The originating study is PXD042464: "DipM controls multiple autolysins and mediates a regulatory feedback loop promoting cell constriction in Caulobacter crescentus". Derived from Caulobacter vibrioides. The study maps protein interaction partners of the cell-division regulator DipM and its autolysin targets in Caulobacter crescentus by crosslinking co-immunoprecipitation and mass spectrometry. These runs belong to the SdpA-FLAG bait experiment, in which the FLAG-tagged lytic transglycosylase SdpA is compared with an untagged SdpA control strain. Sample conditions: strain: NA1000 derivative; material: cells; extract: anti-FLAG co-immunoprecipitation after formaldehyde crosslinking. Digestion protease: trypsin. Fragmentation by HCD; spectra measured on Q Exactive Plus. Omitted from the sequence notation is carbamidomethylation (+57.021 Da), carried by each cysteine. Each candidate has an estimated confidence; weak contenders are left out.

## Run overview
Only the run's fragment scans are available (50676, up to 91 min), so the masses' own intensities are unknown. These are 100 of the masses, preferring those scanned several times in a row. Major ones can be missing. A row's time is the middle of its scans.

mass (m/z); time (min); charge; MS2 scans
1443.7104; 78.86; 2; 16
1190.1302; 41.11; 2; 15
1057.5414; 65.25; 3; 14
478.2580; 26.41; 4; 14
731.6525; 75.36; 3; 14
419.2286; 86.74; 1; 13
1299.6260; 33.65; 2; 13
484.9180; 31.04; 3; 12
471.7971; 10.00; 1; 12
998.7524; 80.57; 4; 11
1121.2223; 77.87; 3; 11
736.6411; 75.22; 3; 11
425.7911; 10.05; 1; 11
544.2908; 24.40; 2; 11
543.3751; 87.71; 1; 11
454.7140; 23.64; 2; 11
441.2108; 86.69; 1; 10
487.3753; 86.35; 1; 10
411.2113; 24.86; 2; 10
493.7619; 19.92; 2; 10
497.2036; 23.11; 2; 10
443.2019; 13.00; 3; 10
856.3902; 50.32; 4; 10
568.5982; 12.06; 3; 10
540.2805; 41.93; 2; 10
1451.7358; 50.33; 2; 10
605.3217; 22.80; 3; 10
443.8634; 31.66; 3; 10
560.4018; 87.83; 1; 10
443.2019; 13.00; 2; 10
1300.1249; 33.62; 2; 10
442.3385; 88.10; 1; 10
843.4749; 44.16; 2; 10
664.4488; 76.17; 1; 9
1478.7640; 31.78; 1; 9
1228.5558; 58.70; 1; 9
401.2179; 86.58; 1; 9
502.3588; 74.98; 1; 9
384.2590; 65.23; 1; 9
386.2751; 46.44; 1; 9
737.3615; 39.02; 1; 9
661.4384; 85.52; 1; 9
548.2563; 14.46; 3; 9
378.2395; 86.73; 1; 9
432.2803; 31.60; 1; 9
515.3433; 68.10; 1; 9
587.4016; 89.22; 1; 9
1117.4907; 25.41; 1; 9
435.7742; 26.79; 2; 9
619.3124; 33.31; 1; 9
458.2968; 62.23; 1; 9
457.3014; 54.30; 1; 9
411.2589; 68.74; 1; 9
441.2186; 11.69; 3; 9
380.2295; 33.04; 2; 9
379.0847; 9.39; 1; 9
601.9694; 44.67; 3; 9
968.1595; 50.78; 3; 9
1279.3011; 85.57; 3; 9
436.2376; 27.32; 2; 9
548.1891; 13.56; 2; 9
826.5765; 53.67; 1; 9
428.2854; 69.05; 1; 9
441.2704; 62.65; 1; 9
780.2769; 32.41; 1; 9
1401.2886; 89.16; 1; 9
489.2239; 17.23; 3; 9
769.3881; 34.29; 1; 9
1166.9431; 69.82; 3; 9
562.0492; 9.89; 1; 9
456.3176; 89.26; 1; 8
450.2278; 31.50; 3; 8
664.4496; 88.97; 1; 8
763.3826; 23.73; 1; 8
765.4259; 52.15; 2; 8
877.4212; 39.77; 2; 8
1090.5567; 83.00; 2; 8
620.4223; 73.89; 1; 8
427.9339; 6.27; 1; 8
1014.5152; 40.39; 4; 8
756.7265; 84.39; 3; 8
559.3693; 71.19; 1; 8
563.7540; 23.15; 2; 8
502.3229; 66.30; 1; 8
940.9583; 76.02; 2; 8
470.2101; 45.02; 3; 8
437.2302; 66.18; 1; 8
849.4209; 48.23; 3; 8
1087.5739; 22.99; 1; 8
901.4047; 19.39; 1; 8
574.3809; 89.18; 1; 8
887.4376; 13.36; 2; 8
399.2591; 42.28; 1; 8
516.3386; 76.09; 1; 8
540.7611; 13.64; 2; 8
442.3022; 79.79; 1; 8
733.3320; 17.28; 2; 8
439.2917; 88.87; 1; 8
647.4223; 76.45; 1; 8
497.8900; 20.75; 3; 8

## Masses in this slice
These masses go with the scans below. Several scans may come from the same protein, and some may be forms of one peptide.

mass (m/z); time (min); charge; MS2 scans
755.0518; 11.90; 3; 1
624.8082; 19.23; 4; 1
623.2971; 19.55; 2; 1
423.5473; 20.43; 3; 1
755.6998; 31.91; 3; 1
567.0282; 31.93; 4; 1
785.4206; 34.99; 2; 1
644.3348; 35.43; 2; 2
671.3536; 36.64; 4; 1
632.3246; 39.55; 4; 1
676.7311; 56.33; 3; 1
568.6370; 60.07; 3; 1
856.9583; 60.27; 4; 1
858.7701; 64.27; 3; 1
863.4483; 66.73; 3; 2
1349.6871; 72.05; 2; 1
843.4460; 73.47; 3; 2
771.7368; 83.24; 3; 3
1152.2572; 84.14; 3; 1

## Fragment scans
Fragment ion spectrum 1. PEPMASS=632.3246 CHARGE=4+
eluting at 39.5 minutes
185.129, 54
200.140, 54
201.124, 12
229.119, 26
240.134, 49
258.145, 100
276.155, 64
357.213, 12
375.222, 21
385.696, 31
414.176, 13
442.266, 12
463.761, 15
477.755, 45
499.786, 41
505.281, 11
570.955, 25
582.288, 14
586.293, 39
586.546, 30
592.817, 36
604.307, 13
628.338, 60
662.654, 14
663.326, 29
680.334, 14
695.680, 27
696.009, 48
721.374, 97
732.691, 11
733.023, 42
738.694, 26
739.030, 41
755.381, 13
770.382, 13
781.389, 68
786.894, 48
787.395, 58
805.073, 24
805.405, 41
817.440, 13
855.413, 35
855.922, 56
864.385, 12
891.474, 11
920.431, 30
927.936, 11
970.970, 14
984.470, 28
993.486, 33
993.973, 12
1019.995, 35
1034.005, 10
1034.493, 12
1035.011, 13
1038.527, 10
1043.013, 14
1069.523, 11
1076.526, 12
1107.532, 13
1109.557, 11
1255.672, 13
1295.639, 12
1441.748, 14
Annotation: b_2+ = 185.129, int(AK) = 200.140, int(EV-CO) = 201.124, int(EV) = 229.119, y_2-H2O+ = 258.145, y_2+ = 276.155, y_3-H2O+ = 357.213, y_3+ = 375.222, int(FEH) = 414.176, b_4+ = 442.266, b_8++ = 477.755, y_9++ = 499.786, y_20++++ = 586.293, y_20++++ iso1 = 586.546, y_11++ = 592.817, y_12++ = 628.338, y_17+++ = 662.654, b_11-NH3++ = 663.326, b_18+++ = 680.334, y_18+++ = 695.680, y_18+++ iso1 = 696.009, y_13++ = 721.374, y_19+++ = 738.694, y_19+++ iso1 = 739.030, y_20+++ = 781.389, y_14++ = 786.894, y_14++ iso1 = 787.395, y_21+++ = 805.073, y_21+++ iso1 = 805.405, b_7+ = 817.440, y_15++ = 855.413, y_15++ iso1 = 855.922, y_17-H2O++ = 984.470, y_17++ = 993.486, b_18++ = 1019.995, y_18-H2O++ = 1034.005, y_18-NH3++ = 1034.493, y_18++ = 1043.013, b_19++ = 1076.526, y_19++ = 1107.532, y_12+ = 1255.672, y_13+ = 1441.748
Best candidate: IAKEVFEHMWAGEGRPAEIVEK - secure

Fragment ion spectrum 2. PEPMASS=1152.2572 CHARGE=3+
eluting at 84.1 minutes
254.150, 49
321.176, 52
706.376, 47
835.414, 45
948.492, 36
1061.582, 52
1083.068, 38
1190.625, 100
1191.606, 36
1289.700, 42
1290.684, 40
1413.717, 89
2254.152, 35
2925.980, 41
Annotation: b_3-H2O+ = 254.150, y_3+ = 321.176, y_7+ = 706.376, y_8+ = 835.414, y_9+ = 948.492, y_10+ = 1061.582, y_20++ = 1083.068, y_11+ = 1190.625, y_12+ = 1289.700
Best candidate: LSAAGTEFTN[Deamidated]SPLPHTDIAQLVELIENGTISSK - probable or LSAAGTEFTNSPLPHTDIAQLVELIENGTISSK isolated at M+1 - outside chance

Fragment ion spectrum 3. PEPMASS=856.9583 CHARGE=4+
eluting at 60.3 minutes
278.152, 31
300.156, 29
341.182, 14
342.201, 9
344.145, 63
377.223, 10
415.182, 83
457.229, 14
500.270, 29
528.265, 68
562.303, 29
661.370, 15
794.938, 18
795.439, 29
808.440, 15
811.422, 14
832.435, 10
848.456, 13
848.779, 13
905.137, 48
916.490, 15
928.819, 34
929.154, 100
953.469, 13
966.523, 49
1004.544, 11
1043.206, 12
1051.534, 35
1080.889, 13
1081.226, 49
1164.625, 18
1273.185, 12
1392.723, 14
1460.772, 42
Annotation: y_2+ = 278.152, b_3+ = 300.156, int(PDK) = 341.182, int(DLI) = 342.201, int(IDD) = 344.145, y_3+ = 377.223, b_4+ = 415.182, int(IDDL) = 457.229, a_5+ = 500.270, b_5+ = 528.265, y_5+ = 562.303, y_6+ = 661.370, y_14++ = 794.938, y_14++ iso1 = 795.439, y_7+ = 808.440, y_25+++ = 905.137, y_16++ = 916.490, y_26+++ = 928.819, y_26+++ iso1 = 929.154, y_27+++ = 966.523, y_9+ = 1051.534, y_30+++ = 1080.889, y_10+ = 1164.625, y_26++ = 1392.723, y_13+ = 1460.772
Best candidate: AIDDLIAGNPDKAEAVKDKPQALGWFVGQVMK - secure

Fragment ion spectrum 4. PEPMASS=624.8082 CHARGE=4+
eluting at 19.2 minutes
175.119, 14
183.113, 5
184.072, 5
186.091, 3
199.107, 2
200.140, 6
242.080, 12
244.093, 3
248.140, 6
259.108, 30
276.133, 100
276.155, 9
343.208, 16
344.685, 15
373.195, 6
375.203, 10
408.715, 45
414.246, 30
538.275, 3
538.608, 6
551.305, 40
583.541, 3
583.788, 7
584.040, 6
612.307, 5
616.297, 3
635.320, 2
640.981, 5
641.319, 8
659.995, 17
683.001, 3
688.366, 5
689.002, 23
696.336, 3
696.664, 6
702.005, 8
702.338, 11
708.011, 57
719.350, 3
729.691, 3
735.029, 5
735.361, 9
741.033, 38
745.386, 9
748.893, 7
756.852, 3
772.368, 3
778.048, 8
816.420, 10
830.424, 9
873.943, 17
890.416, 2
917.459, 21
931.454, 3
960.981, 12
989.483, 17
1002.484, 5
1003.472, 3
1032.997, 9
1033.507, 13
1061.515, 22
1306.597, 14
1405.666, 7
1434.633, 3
Annotation: y_1+ = 175.119, int(DAG) = 244.093, a_2+ = 248.140, b_2-NH3+ = 259.108, b_2+ = 276.133, y_5++ = 276.155, y_3+ = 343.208, y_6++ = 344.685, y_7++ = 373.195, b_3+ = 375.203, y_8++ = 408.715, y_4+ = 414.246, y_5+ = 551.305, y_13++ = 635.320, y_19+++ = 640.981, y_19+++ iso1 = 641.319, y_20+++ = 659.995, y_6+ = 688.366, y_21+++ = 689.002, y_22+++ = 708.011, y_23+++ = 741.033, y_7+ = 745.386, y_15++ = 748.893, y_8+ = 816.420, y_16++ = 830.424, y_17++ = 873.943, y_18++ = 917.459, y_9+ = 931.454, y_19++ = 960.981, y_20++ = 989.483, y_10+ = 1002.484, y_21++ = 1032.997, y_21++ iso1 = 1033.507, y_22++ = 1061.515
Best candidate: FQVGSGSSSYARPAVADAGHHAPAR - secure

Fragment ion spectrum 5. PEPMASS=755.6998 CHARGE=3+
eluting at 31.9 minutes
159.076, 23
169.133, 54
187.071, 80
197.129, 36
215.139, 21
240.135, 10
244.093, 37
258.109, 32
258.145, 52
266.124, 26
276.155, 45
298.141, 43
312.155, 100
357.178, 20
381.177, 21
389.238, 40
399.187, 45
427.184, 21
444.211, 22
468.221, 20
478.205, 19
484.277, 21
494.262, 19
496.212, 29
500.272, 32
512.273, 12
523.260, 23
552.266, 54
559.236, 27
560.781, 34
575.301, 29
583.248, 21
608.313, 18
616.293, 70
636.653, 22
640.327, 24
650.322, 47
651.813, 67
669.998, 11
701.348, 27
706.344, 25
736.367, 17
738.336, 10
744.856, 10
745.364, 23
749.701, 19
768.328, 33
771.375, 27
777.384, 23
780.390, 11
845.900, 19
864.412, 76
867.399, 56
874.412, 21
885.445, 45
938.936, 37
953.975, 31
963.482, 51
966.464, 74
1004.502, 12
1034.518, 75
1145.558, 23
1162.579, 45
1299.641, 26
Annotation: a_2+ = 159.076, b_2+ = 187.071, b_3+ = 258.109, y_2-H2O+ = 258.145, int(HQ) = 266.124, y_2+ = 276.155, y_3+ = 389.238, a_5+ = 468.221, b_5-H2O+ = 478.205, b_5+ = 496.212, y_4-H2O+ = 500.272, b_11++ = 552.266, y_5+ = 575.301, b_6+ = 583.248, b_12++ = 616.293, y_12++ = 650.322, b_13++ = 651.813, y_19+++ = 669.998, b_14++ = 701.348, y_6+ = 706.344, b_15++ = 744.856, parent-H2O+++ = 749.701, b_8+ = 768.328, b_16-H2O++ = 771.375, y_7+ = 777.384, b_17++ = 845.900, y_8+ = 864.412, b_9+ = 867.399, b_18++ = 874.412, y_17++ = 885.445, b_19++ = 938.936, y_18++ = 953.975, y_9+ = 963.482, b_10+ = 966.464, y_19++ = 1004.502, y_10+ = 1034.518, y_11-NH3+ = 1145.558, y_11+ = 1162.579, y_12+ = 1299.641
Best candidate: GEATHSGQVVHQAVSAMGEIEK - secure

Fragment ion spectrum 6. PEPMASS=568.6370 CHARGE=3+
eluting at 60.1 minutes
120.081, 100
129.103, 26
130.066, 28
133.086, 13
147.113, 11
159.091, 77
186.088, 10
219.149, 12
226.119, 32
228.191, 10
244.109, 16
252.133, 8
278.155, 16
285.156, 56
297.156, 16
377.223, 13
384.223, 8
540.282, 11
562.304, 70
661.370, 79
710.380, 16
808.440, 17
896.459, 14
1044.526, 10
Relative to scan 3, the neutral mass is about 1720.91 Da lighter. Shared peaks include that scan's y_2+, y_3+, y_5+, y_6+ and y_7+.
Annotation: imm F = 120.081, y_1-H2O+ = 129.103, y_1+ = 147.113, imm W = 159.091, int(GQ) = 186.088, b_2-H2O+ = 226.119, int(GW) = 244.109, y_2+ = 278.155, int(VGQ) = 285.156, int(PQA) = 297.156, y_3+ = 377.223, int(VGQV) = 384.223, b_5+ = 540.282, y_5+ = 562.304, y_6+ = 661.370, b_7+ = 710.380, y_7+ = 808.440, b_8+ = 896.459
Best candidate: DKPQALGWFVGQVMK - secure

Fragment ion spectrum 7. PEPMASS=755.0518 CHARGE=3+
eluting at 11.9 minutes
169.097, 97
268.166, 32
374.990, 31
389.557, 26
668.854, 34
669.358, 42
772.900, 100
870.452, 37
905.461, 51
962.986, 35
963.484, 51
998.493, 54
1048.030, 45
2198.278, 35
Annotation: b_2+ = 169.097, b_3+ = 268.166, y_12++ = 668.854, y_12++ iso1 = 669.358, y_14++ = 772.900, y_17++ = 905.461, y_18++ = 962.986, y_18++ iso1 = 963.484, y_19++ = 998.493, y_20++ = 1048.030
Best candidate: PAVADAGHHAPARNPVAEQQAR - probable

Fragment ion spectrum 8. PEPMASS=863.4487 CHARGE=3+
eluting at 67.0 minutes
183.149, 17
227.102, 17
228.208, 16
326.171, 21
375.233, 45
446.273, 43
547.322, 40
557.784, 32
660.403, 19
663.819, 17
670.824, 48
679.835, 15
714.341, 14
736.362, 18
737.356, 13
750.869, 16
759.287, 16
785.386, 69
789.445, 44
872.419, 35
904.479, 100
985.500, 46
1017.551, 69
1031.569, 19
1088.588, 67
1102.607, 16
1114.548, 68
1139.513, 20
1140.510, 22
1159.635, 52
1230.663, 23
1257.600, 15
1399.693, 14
Annotation: y_3+ = 375.233, y_4+ = 446.273, y_5+ = 547.322, b_10++ = 557.784, y_6+ = 660.403, b_12-H2O++ = 670.824, b_12++ = 679.835, b_6+ = 714.341, b_14++ = 750.869, b_7+ = 785.386, y_7+ = 789.445, b_8+ = 872.419, y_8+ = 904.479, b_9+ = 985.500, y_9+ = 1017.551, y_10+ = 1088.588, b_10+ = 1114.548, y_11+ = 1159.635, y_12+ = 1230.663, b_11+ = 1257.600
Best candidate: RTEQQAASLEE[Methyl]TAAALDELTATVR - probable

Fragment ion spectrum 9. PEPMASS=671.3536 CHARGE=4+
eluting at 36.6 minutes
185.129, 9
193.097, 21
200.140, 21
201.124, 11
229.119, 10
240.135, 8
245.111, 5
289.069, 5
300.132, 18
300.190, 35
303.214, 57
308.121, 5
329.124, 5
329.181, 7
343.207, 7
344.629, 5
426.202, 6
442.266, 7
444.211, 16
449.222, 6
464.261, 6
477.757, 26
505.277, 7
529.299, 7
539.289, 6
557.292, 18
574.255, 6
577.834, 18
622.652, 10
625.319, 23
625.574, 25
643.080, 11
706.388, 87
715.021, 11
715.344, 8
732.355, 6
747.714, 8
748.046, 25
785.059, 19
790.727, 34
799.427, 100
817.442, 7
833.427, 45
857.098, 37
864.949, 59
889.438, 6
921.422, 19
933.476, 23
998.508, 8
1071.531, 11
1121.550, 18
Against scan 1, this peptide measures about 156.12 Da heavier. Recurring here: scan 1's b_2+, b_4+, b_7+ and b_8++. Shifted by that mass, divided by the ion's charge: scan 1's y_9++ to 577.834 (y_10++ here), y_12++ to 706.388 (y_13++ here), y_13++ to 799.427 (y_14++ here), y_14++ to 864.949 (y_15++ here), y_15++ to 933.476 (y_16++ here).
Annotation: b_2+ = 185.129, int(AK) = 200.140, int(EV-CO) = 201.124, int(EV) = 229.119, y_2+ = 303.214, int(AKE) = 329.181, b_4+ = 442.266, b_8++ = 477.757, y_10++ = 577.834, y_16+++ = 622.652, y_21++++ = 625.319, y_21++++ iso1 = 625.574, y_22++++ = 643.080, y_13++ = 706.388, y_19+++ = 747.714, y_20+++ = 790.727, y_14++ = 799.427, b_7+ = 817.442, y_21+++ = 833.427, y_22+++ = 857.098, y_15++ = 864.949, y_16++ = 933.476, y_18++ = 1071.531
Best candidate: IAKEVFEHMWAGEGRPAEIVEKR - secure

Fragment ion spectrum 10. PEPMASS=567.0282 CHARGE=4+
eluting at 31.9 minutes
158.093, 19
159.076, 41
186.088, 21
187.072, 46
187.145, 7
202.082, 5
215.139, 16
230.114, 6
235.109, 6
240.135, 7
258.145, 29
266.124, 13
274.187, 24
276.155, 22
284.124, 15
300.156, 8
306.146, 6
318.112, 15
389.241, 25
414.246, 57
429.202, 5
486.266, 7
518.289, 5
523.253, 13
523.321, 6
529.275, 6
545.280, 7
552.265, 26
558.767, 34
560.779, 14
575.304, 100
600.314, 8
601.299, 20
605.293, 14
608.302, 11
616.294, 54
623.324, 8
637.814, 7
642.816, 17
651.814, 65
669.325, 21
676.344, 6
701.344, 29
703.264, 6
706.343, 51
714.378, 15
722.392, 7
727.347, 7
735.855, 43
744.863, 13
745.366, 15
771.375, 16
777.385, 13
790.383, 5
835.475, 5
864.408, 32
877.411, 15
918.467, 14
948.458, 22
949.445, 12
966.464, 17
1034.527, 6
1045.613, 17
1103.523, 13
Same neutral mass as scan 5, at another charge and at about the same time. Shared peaks include that scan's b_15++, y_2+, y_3+, y_5+, y_6+, y_7+, y_8+ and y_10+.
Annotation: int(GQ-CO) = 158.093, a_2+ = 159.076, int(GQ) = 186.088, b_2+ = 187.072, a_3+ = 230.114, y_2-H2O+ = 258.145, int(HQ) = 266.124, y_2+ = 276.155, int(GEI) = 300.156, int(MGE) = 318.112, y_3+ = 389.241, b_11++ = 552.265, y_5+ = 575.304, b_12++ = 616.294, b_13++ = 651.814, b_14++ = 701.344, y_6+ = 706.343, b_15-H2O++ = 735.855, b_15++ = 744.863, b_15++ iso1 = 745.366, b_16-H2O++ = 771.375, y_7+ = 777.385, y_8+ = 864.408, b_10-H2O+ = 948.458, b_10-NH3+ = 949.445, b_10+ = 966.464, y_10+ = 1034.527, b_11+ = 1103.523
Best candidate: GEATHSGQVVHQAVSAMGEIEK - secure
Likely interfering peptide: QESNFDPAAR (2+), giving y_4+ = 414.246, y_5+ = 529.275, y_6+ = 676.344, y_7+ = 790.383, y_8+ = 877.411

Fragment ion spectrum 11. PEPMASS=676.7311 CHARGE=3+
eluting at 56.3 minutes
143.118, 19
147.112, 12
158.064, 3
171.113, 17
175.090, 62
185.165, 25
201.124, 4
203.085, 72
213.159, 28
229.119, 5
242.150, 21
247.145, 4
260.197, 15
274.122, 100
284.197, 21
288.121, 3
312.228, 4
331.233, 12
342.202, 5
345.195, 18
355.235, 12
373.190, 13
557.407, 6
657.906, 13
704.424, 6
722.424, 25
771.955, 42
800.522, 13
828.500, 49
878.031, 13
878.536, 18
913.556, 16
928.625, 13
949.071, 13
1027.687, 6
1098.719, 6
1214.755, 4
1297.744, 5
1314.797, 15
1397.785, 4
Annotation: int(AV-CO) = 143.118, y_1+ = 147.112, int(AV) = 171.113, a_2+ = 175.090, int(VL-CO) = 185.165, int(VE-CO) = 201.124, b_2+ = 203.085, int(VL) = 213.159, int(VE) = 229.119, int(AAV) = 242.150, y_2+ = 260.197, b_3+ = 274.122, int(AVL) = 284.197, int(TDA) = 288.121, int(VLV) = 312.228, y_3+ = 331.233, int(LVE) = 342.202, a_4+ = 345.195, int(AAVL) = 355.235, b_4+ = 373.190, y_5+ = 557.407, y_12++ = 657.906, y_13++ = 722.424, y_14++ = 771.955, y_7+ = 800.522, y_15++ = 828.500, y_16++ = 878.031, y_16++ iso1 = 878.536, y_17++ = 913.556, y_8+ = 928.625, y_18++ = 949.071, y_9+ = 1027.687, y_10+ = 1098.719, y_12+ = 1314.797
Best candidate: MAAVLVETDAVKKDLLALK - secure

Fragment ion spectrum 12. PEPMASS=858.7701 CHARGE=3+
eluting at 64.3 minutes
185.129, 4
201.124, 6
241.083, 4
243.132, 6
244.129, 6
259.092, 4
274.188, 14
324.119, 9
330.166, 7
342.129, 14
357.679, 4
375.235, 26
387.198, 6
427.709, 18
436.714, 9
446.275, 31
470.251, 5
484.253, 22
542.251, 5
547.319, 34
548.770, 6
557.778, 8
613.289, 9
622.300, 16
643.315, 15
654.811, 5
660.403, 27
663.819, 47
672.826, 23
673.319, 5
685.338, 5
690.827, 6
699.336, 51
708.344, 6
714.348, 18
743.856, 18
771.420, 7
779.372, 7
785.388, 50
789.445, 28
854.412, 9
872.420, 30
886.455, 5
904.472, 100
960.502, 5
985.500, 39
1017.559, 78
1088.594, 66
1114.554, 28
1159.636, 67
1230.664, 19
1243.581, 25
Relative to scan 8, the neutral mass is about 14.04 Da lighter. Shared peaks include that scan's y_5+, y_6+, y_7+, y_8+, y_9+, y_10+, y_11+ and y_12+. Moved by the same mass, divided by the ion's charge: that scan's b_11+ to 1243.581, b_12++ to 672.826, b_14++ to 743.856.
Annotation: int(AL) = 185.129, int(SL) = 201.124, int(EE-H2O) = 241.083, int(LE) = 243.132, int(TAA) = 244.129, int(EE) = 259.092, y_2+ = 274.188, int(SLE) = 330.166, b_6++ = 357.679, y_3+ = 375.235, b_3+ = 387.198, b_8-H2O++ = 427.709, b_8++ = 436.714, y_4+ = 446.275, b_9-H2O++ = 484.253, y_5+ = 547.319, b_10-H2O++ = 548.770, b_10++ = 557.778, b_11-H2O++ = 613.289, b_11++ = 622.300, b_5+ = 643.315, y_6+ = 660.403, b_12-H2O++ = 663.819, b_12++ = 672.826, b_13-H2O++ = 699.336, b_13++ = 708.344, b_6+ = 714.348, b_14++ = 743.856, b_15++ = 779.372, b_7+ = 785.388, y_7+ = 789.445, b_8-H2O+ = 854.412, b_8+ = 872.420, y_8-H2O+ = 886.455, y_8+ = 904.472, b_9+ = 985.500, y_9+ = 1017.559, y_10+ = 1088.594, b_10+ = 1114.554, y_11+ = 1159.636, y_12+ = 1230.664, b_11+ = 1243.581
Best candidate: RTEQQAASLEETAAALDELTATVR - secure

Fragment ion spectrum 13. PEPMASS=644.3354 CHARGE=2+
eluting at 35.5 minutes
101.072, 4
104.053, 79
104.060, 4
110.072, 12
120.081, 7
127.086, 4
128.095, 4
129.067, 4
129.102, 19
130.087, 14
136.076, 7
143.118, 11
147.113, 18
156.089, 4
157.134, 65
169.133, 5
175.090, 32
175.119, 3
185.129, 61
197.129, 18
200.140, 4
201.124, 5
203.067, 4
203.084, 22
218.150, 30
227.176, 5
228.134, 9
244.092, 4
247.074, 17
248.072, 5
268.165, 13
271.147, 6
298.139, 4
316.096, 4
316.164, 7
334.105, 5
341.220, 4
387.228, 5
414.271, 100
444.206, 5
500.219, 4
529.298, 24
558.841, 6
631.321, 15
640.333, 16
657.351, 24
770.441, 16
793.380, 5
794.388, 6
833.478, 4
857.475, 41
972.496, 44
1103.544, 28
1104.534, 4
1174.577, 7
Annotation: imm M = 104.053, imm F = 120.081, a_2+ = 157.134, y_1+ = 175.119, b_2+ = 185.129, int(GGE) = 244.092, y_9+ = 972.496, y_10+ = 1103.544, y_11+ = 1174.577
Best candidate: LAMPFRPGGGER - outside chance

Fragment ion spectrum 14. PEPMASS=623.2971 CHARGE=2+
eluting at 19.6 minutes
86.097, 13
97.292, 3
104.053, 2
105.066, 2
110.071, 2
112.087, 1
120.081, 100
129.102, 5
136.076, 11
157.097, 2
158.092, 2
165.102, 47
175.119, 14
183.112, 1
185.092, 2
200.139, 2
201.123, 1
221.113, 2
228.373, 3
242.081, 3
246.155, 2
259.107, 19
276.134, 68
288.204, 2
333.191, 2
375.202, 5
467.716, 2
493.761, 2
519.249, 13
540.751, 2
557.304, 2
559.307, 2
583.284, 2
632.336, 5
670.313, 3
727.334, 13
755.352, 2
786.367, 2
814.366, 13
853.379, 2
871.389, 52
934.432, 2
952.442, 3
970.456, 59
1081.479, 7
Against scan 4, the neutral mass is about 1250.62 Da lighter. Recurring here: that scan's b_2+, b_3+ and y_1+.
Annotation: imm R-NH3 = 112.087, imm F = 120.081, int(VG-CO) = 129.102, imm Y = 136.076, int(VG) = 157.097, y_1-NH3+ = 158.092, y_1+ = 175.119, y_2+ = 246.155, b_2-NH3+ = 259.107, b_2+ = 276.134, b_3+ = 375.202, y_11-H2O++ = 540.751, y_5+ = 583.284, y_6+ = 670.313, y_7+ = 727.334, y_8+ = 814.366, y_9-H2O+ = 853.379, y_9+ = 871.389, y_10-H2O+ = 952.442, y_10+ = 970.456, y_11-NH3+ = 1081.479
Best candidate: FQVGSGSSSYAR - secure

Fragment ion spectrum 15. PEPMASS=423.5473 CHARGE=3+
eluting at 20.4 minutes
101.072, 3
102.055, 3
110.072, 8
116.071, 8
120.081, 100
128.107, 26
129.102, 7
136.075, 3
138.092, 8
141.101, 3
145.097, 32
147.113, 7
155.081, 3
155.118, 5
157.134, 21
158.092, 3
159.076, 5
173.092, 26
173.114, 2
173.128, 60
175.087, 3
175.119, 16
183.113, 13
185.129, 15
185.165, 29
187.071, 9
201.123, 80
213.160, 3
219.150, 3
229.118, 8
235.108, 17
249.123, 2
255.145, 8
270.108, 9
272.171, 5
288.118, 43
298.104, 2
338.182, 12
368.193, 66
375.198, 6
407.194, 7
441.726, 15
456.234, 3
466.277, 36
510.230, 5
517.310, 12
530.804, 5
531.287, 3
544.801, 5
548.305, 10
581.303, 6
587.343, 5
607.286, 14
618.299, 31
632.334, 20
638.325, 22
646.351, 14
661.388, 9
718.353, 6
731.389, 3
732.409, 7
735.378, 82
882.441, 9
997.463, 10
Annotation: imm F = 120.081, y_1-H2O+ = 129.102, imm Y = 136.075, int(TA-CO) = 145.097, y_1+ = 147.113, int(PG) = 155.081, int(AD-CO) = 159.076, int(TA) = 173.092, a_2+ = 173.128, b_2-H2O+ = 183.113, int(AD) = 187.071, b_2+ = 201.123, int(PGD) = 270.108, int(TAD) = 288.118, y_6++ = 368.193, y_7++ = 441.726, y_3+ = 466.277, y_4+ = 581.303, y_5+ = 638.325, y_6-NH3+ = 718.353, y_6+ = 735.378, y_7+ = 882.441
Best candidate: VTADFPGDYRK - secure

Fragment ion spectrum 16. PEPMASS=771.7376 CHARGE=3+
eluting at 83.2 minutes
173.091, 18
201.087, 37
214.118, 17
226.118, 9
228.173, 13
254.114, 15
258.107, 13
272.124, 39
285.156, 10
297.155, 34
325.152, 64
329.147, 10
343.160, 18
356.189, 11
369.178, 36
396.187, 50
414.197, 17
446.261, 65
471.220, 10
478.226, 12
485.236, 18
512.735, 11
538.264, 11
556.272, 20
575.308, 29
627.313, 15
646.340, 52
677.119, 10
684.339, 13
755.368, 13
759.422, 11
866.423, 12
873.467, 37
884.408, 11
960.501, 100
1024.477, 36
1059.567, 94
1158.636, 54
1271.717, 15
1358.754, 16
Annotation: a_2+ = 173.091, b_2+ = 201.087, int(AAA) = 214.118, b_3-H2O+ = 254.114, int(QE) = 258.107, b_3+ = 272.124, int(AAAA) = 285.156, b_4-H2O+ = 325.152, int(AQE) = 329.147, b_4+ = 343.160, b_5-H2O+ = 396.187, b_5+ = 414.197, y_4+ = 446.261, b_6+ = 485.236, b_7-H2O+ = 538.264, b_7+ = 556.272, y_5+ = 575.308, b_8+ = 627.313, y_6+ = 646.340, b_9+ = 755.368, y_7+ = 759.422, y_8+ = 873.467, b_10+ = 884.408, y_9+ = 960.501, b_12-H2O+ = 1024.477, y_10+ = 1059.567, y_11+ = 1158.636, y_12+ = 1271.717, y_13+ = 1358.754
Best candidate: EAAAAAAAQEASLVVSNLAEGLEK - secure

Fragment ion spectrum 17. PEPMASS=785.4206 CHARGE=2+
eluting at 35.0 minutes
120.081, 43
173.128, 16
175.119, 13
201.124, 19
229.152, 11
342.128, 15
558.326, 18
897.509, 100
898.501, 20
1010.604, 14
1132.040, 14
Annotation: a_2+ = 173.128, b_2+ = 201.124, y_5+ = 558.326, y_8+ = 897.509, y_9+ = 1010.604
Best candidate: SIEETLPELPDAKK - probable

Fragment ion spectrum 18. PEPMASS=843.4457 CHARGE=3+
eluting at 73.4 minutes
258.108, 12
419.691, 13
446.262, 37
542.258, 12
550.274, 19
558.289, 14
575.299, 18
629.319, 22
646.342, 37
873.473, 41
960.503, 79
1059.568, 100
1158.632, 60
Compared with scan 16, the neutral mass is about 215.12 Da heavier. The peaks in common include that scan's y_4+, y_5+, y_6+, y_8+, y_9+, y_10+ and y_11+. Shifted by that mass: scan 16's b_4+ to 558.289 (b_6+ here), b_5+ to 629.319 (b_7+ here).
Annotation: int(QE) = 258.108, y_4+ = 446.262, b_12++ = 550.274, b_6+ = 558.289, y_5+ = 575.299, b_7+ = 629.319, y_6+ = 646.342, y_8+ = 873.473, y_9+ = 960.503, y_10+ = 1059.568, y_11+ = 1158.632
Best candidate: SKEAAAAAAAQEASLVVSNLAEGLEK - probable

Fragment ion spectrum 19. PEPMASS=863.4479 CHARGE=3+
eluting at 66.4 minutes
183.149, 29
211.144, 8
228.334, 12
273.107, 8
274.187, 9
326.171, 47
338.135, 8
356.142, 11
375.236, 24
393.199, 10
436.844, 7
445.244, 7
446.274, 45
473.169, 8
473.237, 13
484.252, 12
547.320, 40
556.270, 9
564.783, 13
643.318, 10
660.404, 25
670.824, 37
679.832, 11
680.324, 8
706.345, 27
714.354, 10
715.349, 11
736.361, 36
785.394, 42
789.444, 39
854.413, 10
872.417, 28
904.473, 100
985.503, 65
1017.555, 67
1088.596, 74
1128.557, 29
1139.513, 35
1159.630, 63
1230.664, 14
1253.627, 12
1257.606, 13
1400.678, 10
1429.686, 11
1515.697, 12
The same precursor as scan 8. A modification may sit on another residue here, which would move the fragments between the two sites. The peaks in common include that scan's y_5+, y_6+, y_7+, y_8+, y_9+, y_10+, y_11+ and y_12+.
Annotation: int(E[Methyl]E) = 273.107, y_2+ = 274.187, y_3+ = 375.236, b_7++ = 393.199, y_4+ = 446.274, b_9-H2O++ = 484.252, y_5+ = 547.320, b_10-NH3++ = 556.270, b_10++ = 564.783, b_5+ = 643.318, y_6+ = 660.404, b_12-H2O++ = 670.824, b_12++ = 679.832, b_13-H2O++ = 706.345, b_6+ = 714.354, b_13++ = 715.349, b_7+ = 785.394, y_7+ = 789.444, b_8-H2O+ = 854.413, b_8+ = 872.417, y_8+ = 904.473, b_9+ = 985.503, y_9+ = 1017.555, y_10+ = 1088.596, b_10+ = 1128.557, y_11+ = 1159.630, y_12+ = 1230.664, b_11+ = 1257.606, b_13+ = 1429.686
Best candidate: RTEQQAASLE[Methyl]ETAAALDELTATVR - probable

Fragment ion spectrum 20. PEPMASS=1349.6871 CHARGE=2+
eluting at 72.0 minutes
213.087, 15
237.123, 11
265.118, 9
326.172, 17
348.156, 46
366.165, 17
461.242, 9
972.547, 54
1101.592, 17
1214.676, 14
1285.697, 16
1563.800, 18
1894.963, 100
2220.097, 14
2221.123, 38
Annotation: int(PD) = 213.087, a_2+ = 237.123, b_2+ = 265.118, int(LPD) = 326.172, b_3-H2O+ = 348.156, b_3+ = 366.165, b_4-H2O+ = 461.242, y_9+ = 972.547, y_10+ = 1101.592, y_11+ = 1214.676, y_12+ = 1285.697, y_14+ = 1563.800, y_17+ = 1894.963, y_20+ = 2220.097
Best candidate: TYTLPDLPYAYDALEPTISANTLR - probable

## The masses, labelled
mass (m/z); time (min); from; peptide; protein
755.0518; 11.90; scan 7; PAVADAGHHAPARNPVAEQQAR; mcpA
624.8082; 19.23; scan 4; FQVGSGSSSYARPAVADAGHHAPAR; mcpA
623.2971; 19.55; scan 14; FQVGSGSSSYAR; mcpA
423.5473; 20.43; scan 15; VTADFPGDYRK; mcpA
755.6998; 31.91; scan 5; GEATHSGQVVHQAVSAMGEIEK; mcpA
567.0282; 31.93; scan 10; GEATHSGQVVHQAVSAMGEIEK; mcpA
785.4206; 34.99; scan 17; SIEETLPELPDAKK; gatB
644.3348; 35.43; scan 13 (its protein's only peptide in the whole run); LAMPFRPGGGER (only a guess); hfsI, if the peptide is right (rests on one peptide)
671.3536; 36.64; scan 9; IAKEVFEHMWAGEGRPAEIVEKR; gatB
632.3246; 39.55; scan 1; IAKEVFEHMWAGEGRPAEIVEK; gatB
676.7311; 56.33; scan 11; MAAVLVETDAVKKDLLALK; mcpA
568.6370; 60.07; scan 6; DKPQALGWFVGQVMK; gatB
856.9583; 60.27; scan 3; AIDDLIAGNPDKAEAVKDKPQALGWFVGQVMK; gatB
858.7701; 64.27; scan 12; RTEQQAASLEETAAALDELTATVR; mcpA
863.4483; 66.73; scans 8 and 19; RTEQQAASLE[Methyl]ETAAALDELTATVR; mcpA
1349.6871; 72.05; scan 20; TYTLPDLPYAYDALEPTISANTLR; Superoxide dismutase (A0A0H3CDZ7)
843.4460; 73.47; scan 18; SKEAAAAAAAQEASLVVSNLAEGLEK; mcpA
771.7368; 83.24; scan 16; EAAAAAAAQEASLVVSNLAEGLEK; mcpA
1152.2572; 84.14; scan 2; LSAAGTEFTN[Deamidated]SPLPHTDIAQLVELIENGTISSK; gatB

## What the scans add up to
- Scans 1, 2, 3, 6, 9 and 17: 6 peptides of Aspartyl/glutamyl-tRNA(Asn/Gln) amidotransferase subunit B (gatB, Q9A5L1). These scans cover residues 312-325, 376-431 and 445-476 of its 498 residues.
- Scans 4, 5, 7, 8, 10, 11, 12, 14, 15, 16, 18 and 19: 9 peptides of Chemoreceptor McpA (mcpA, Q00986). These scans cover residues 92-110, 287-312, 322-332, 375-398, 416-437 and 596-629 of its 657 residues.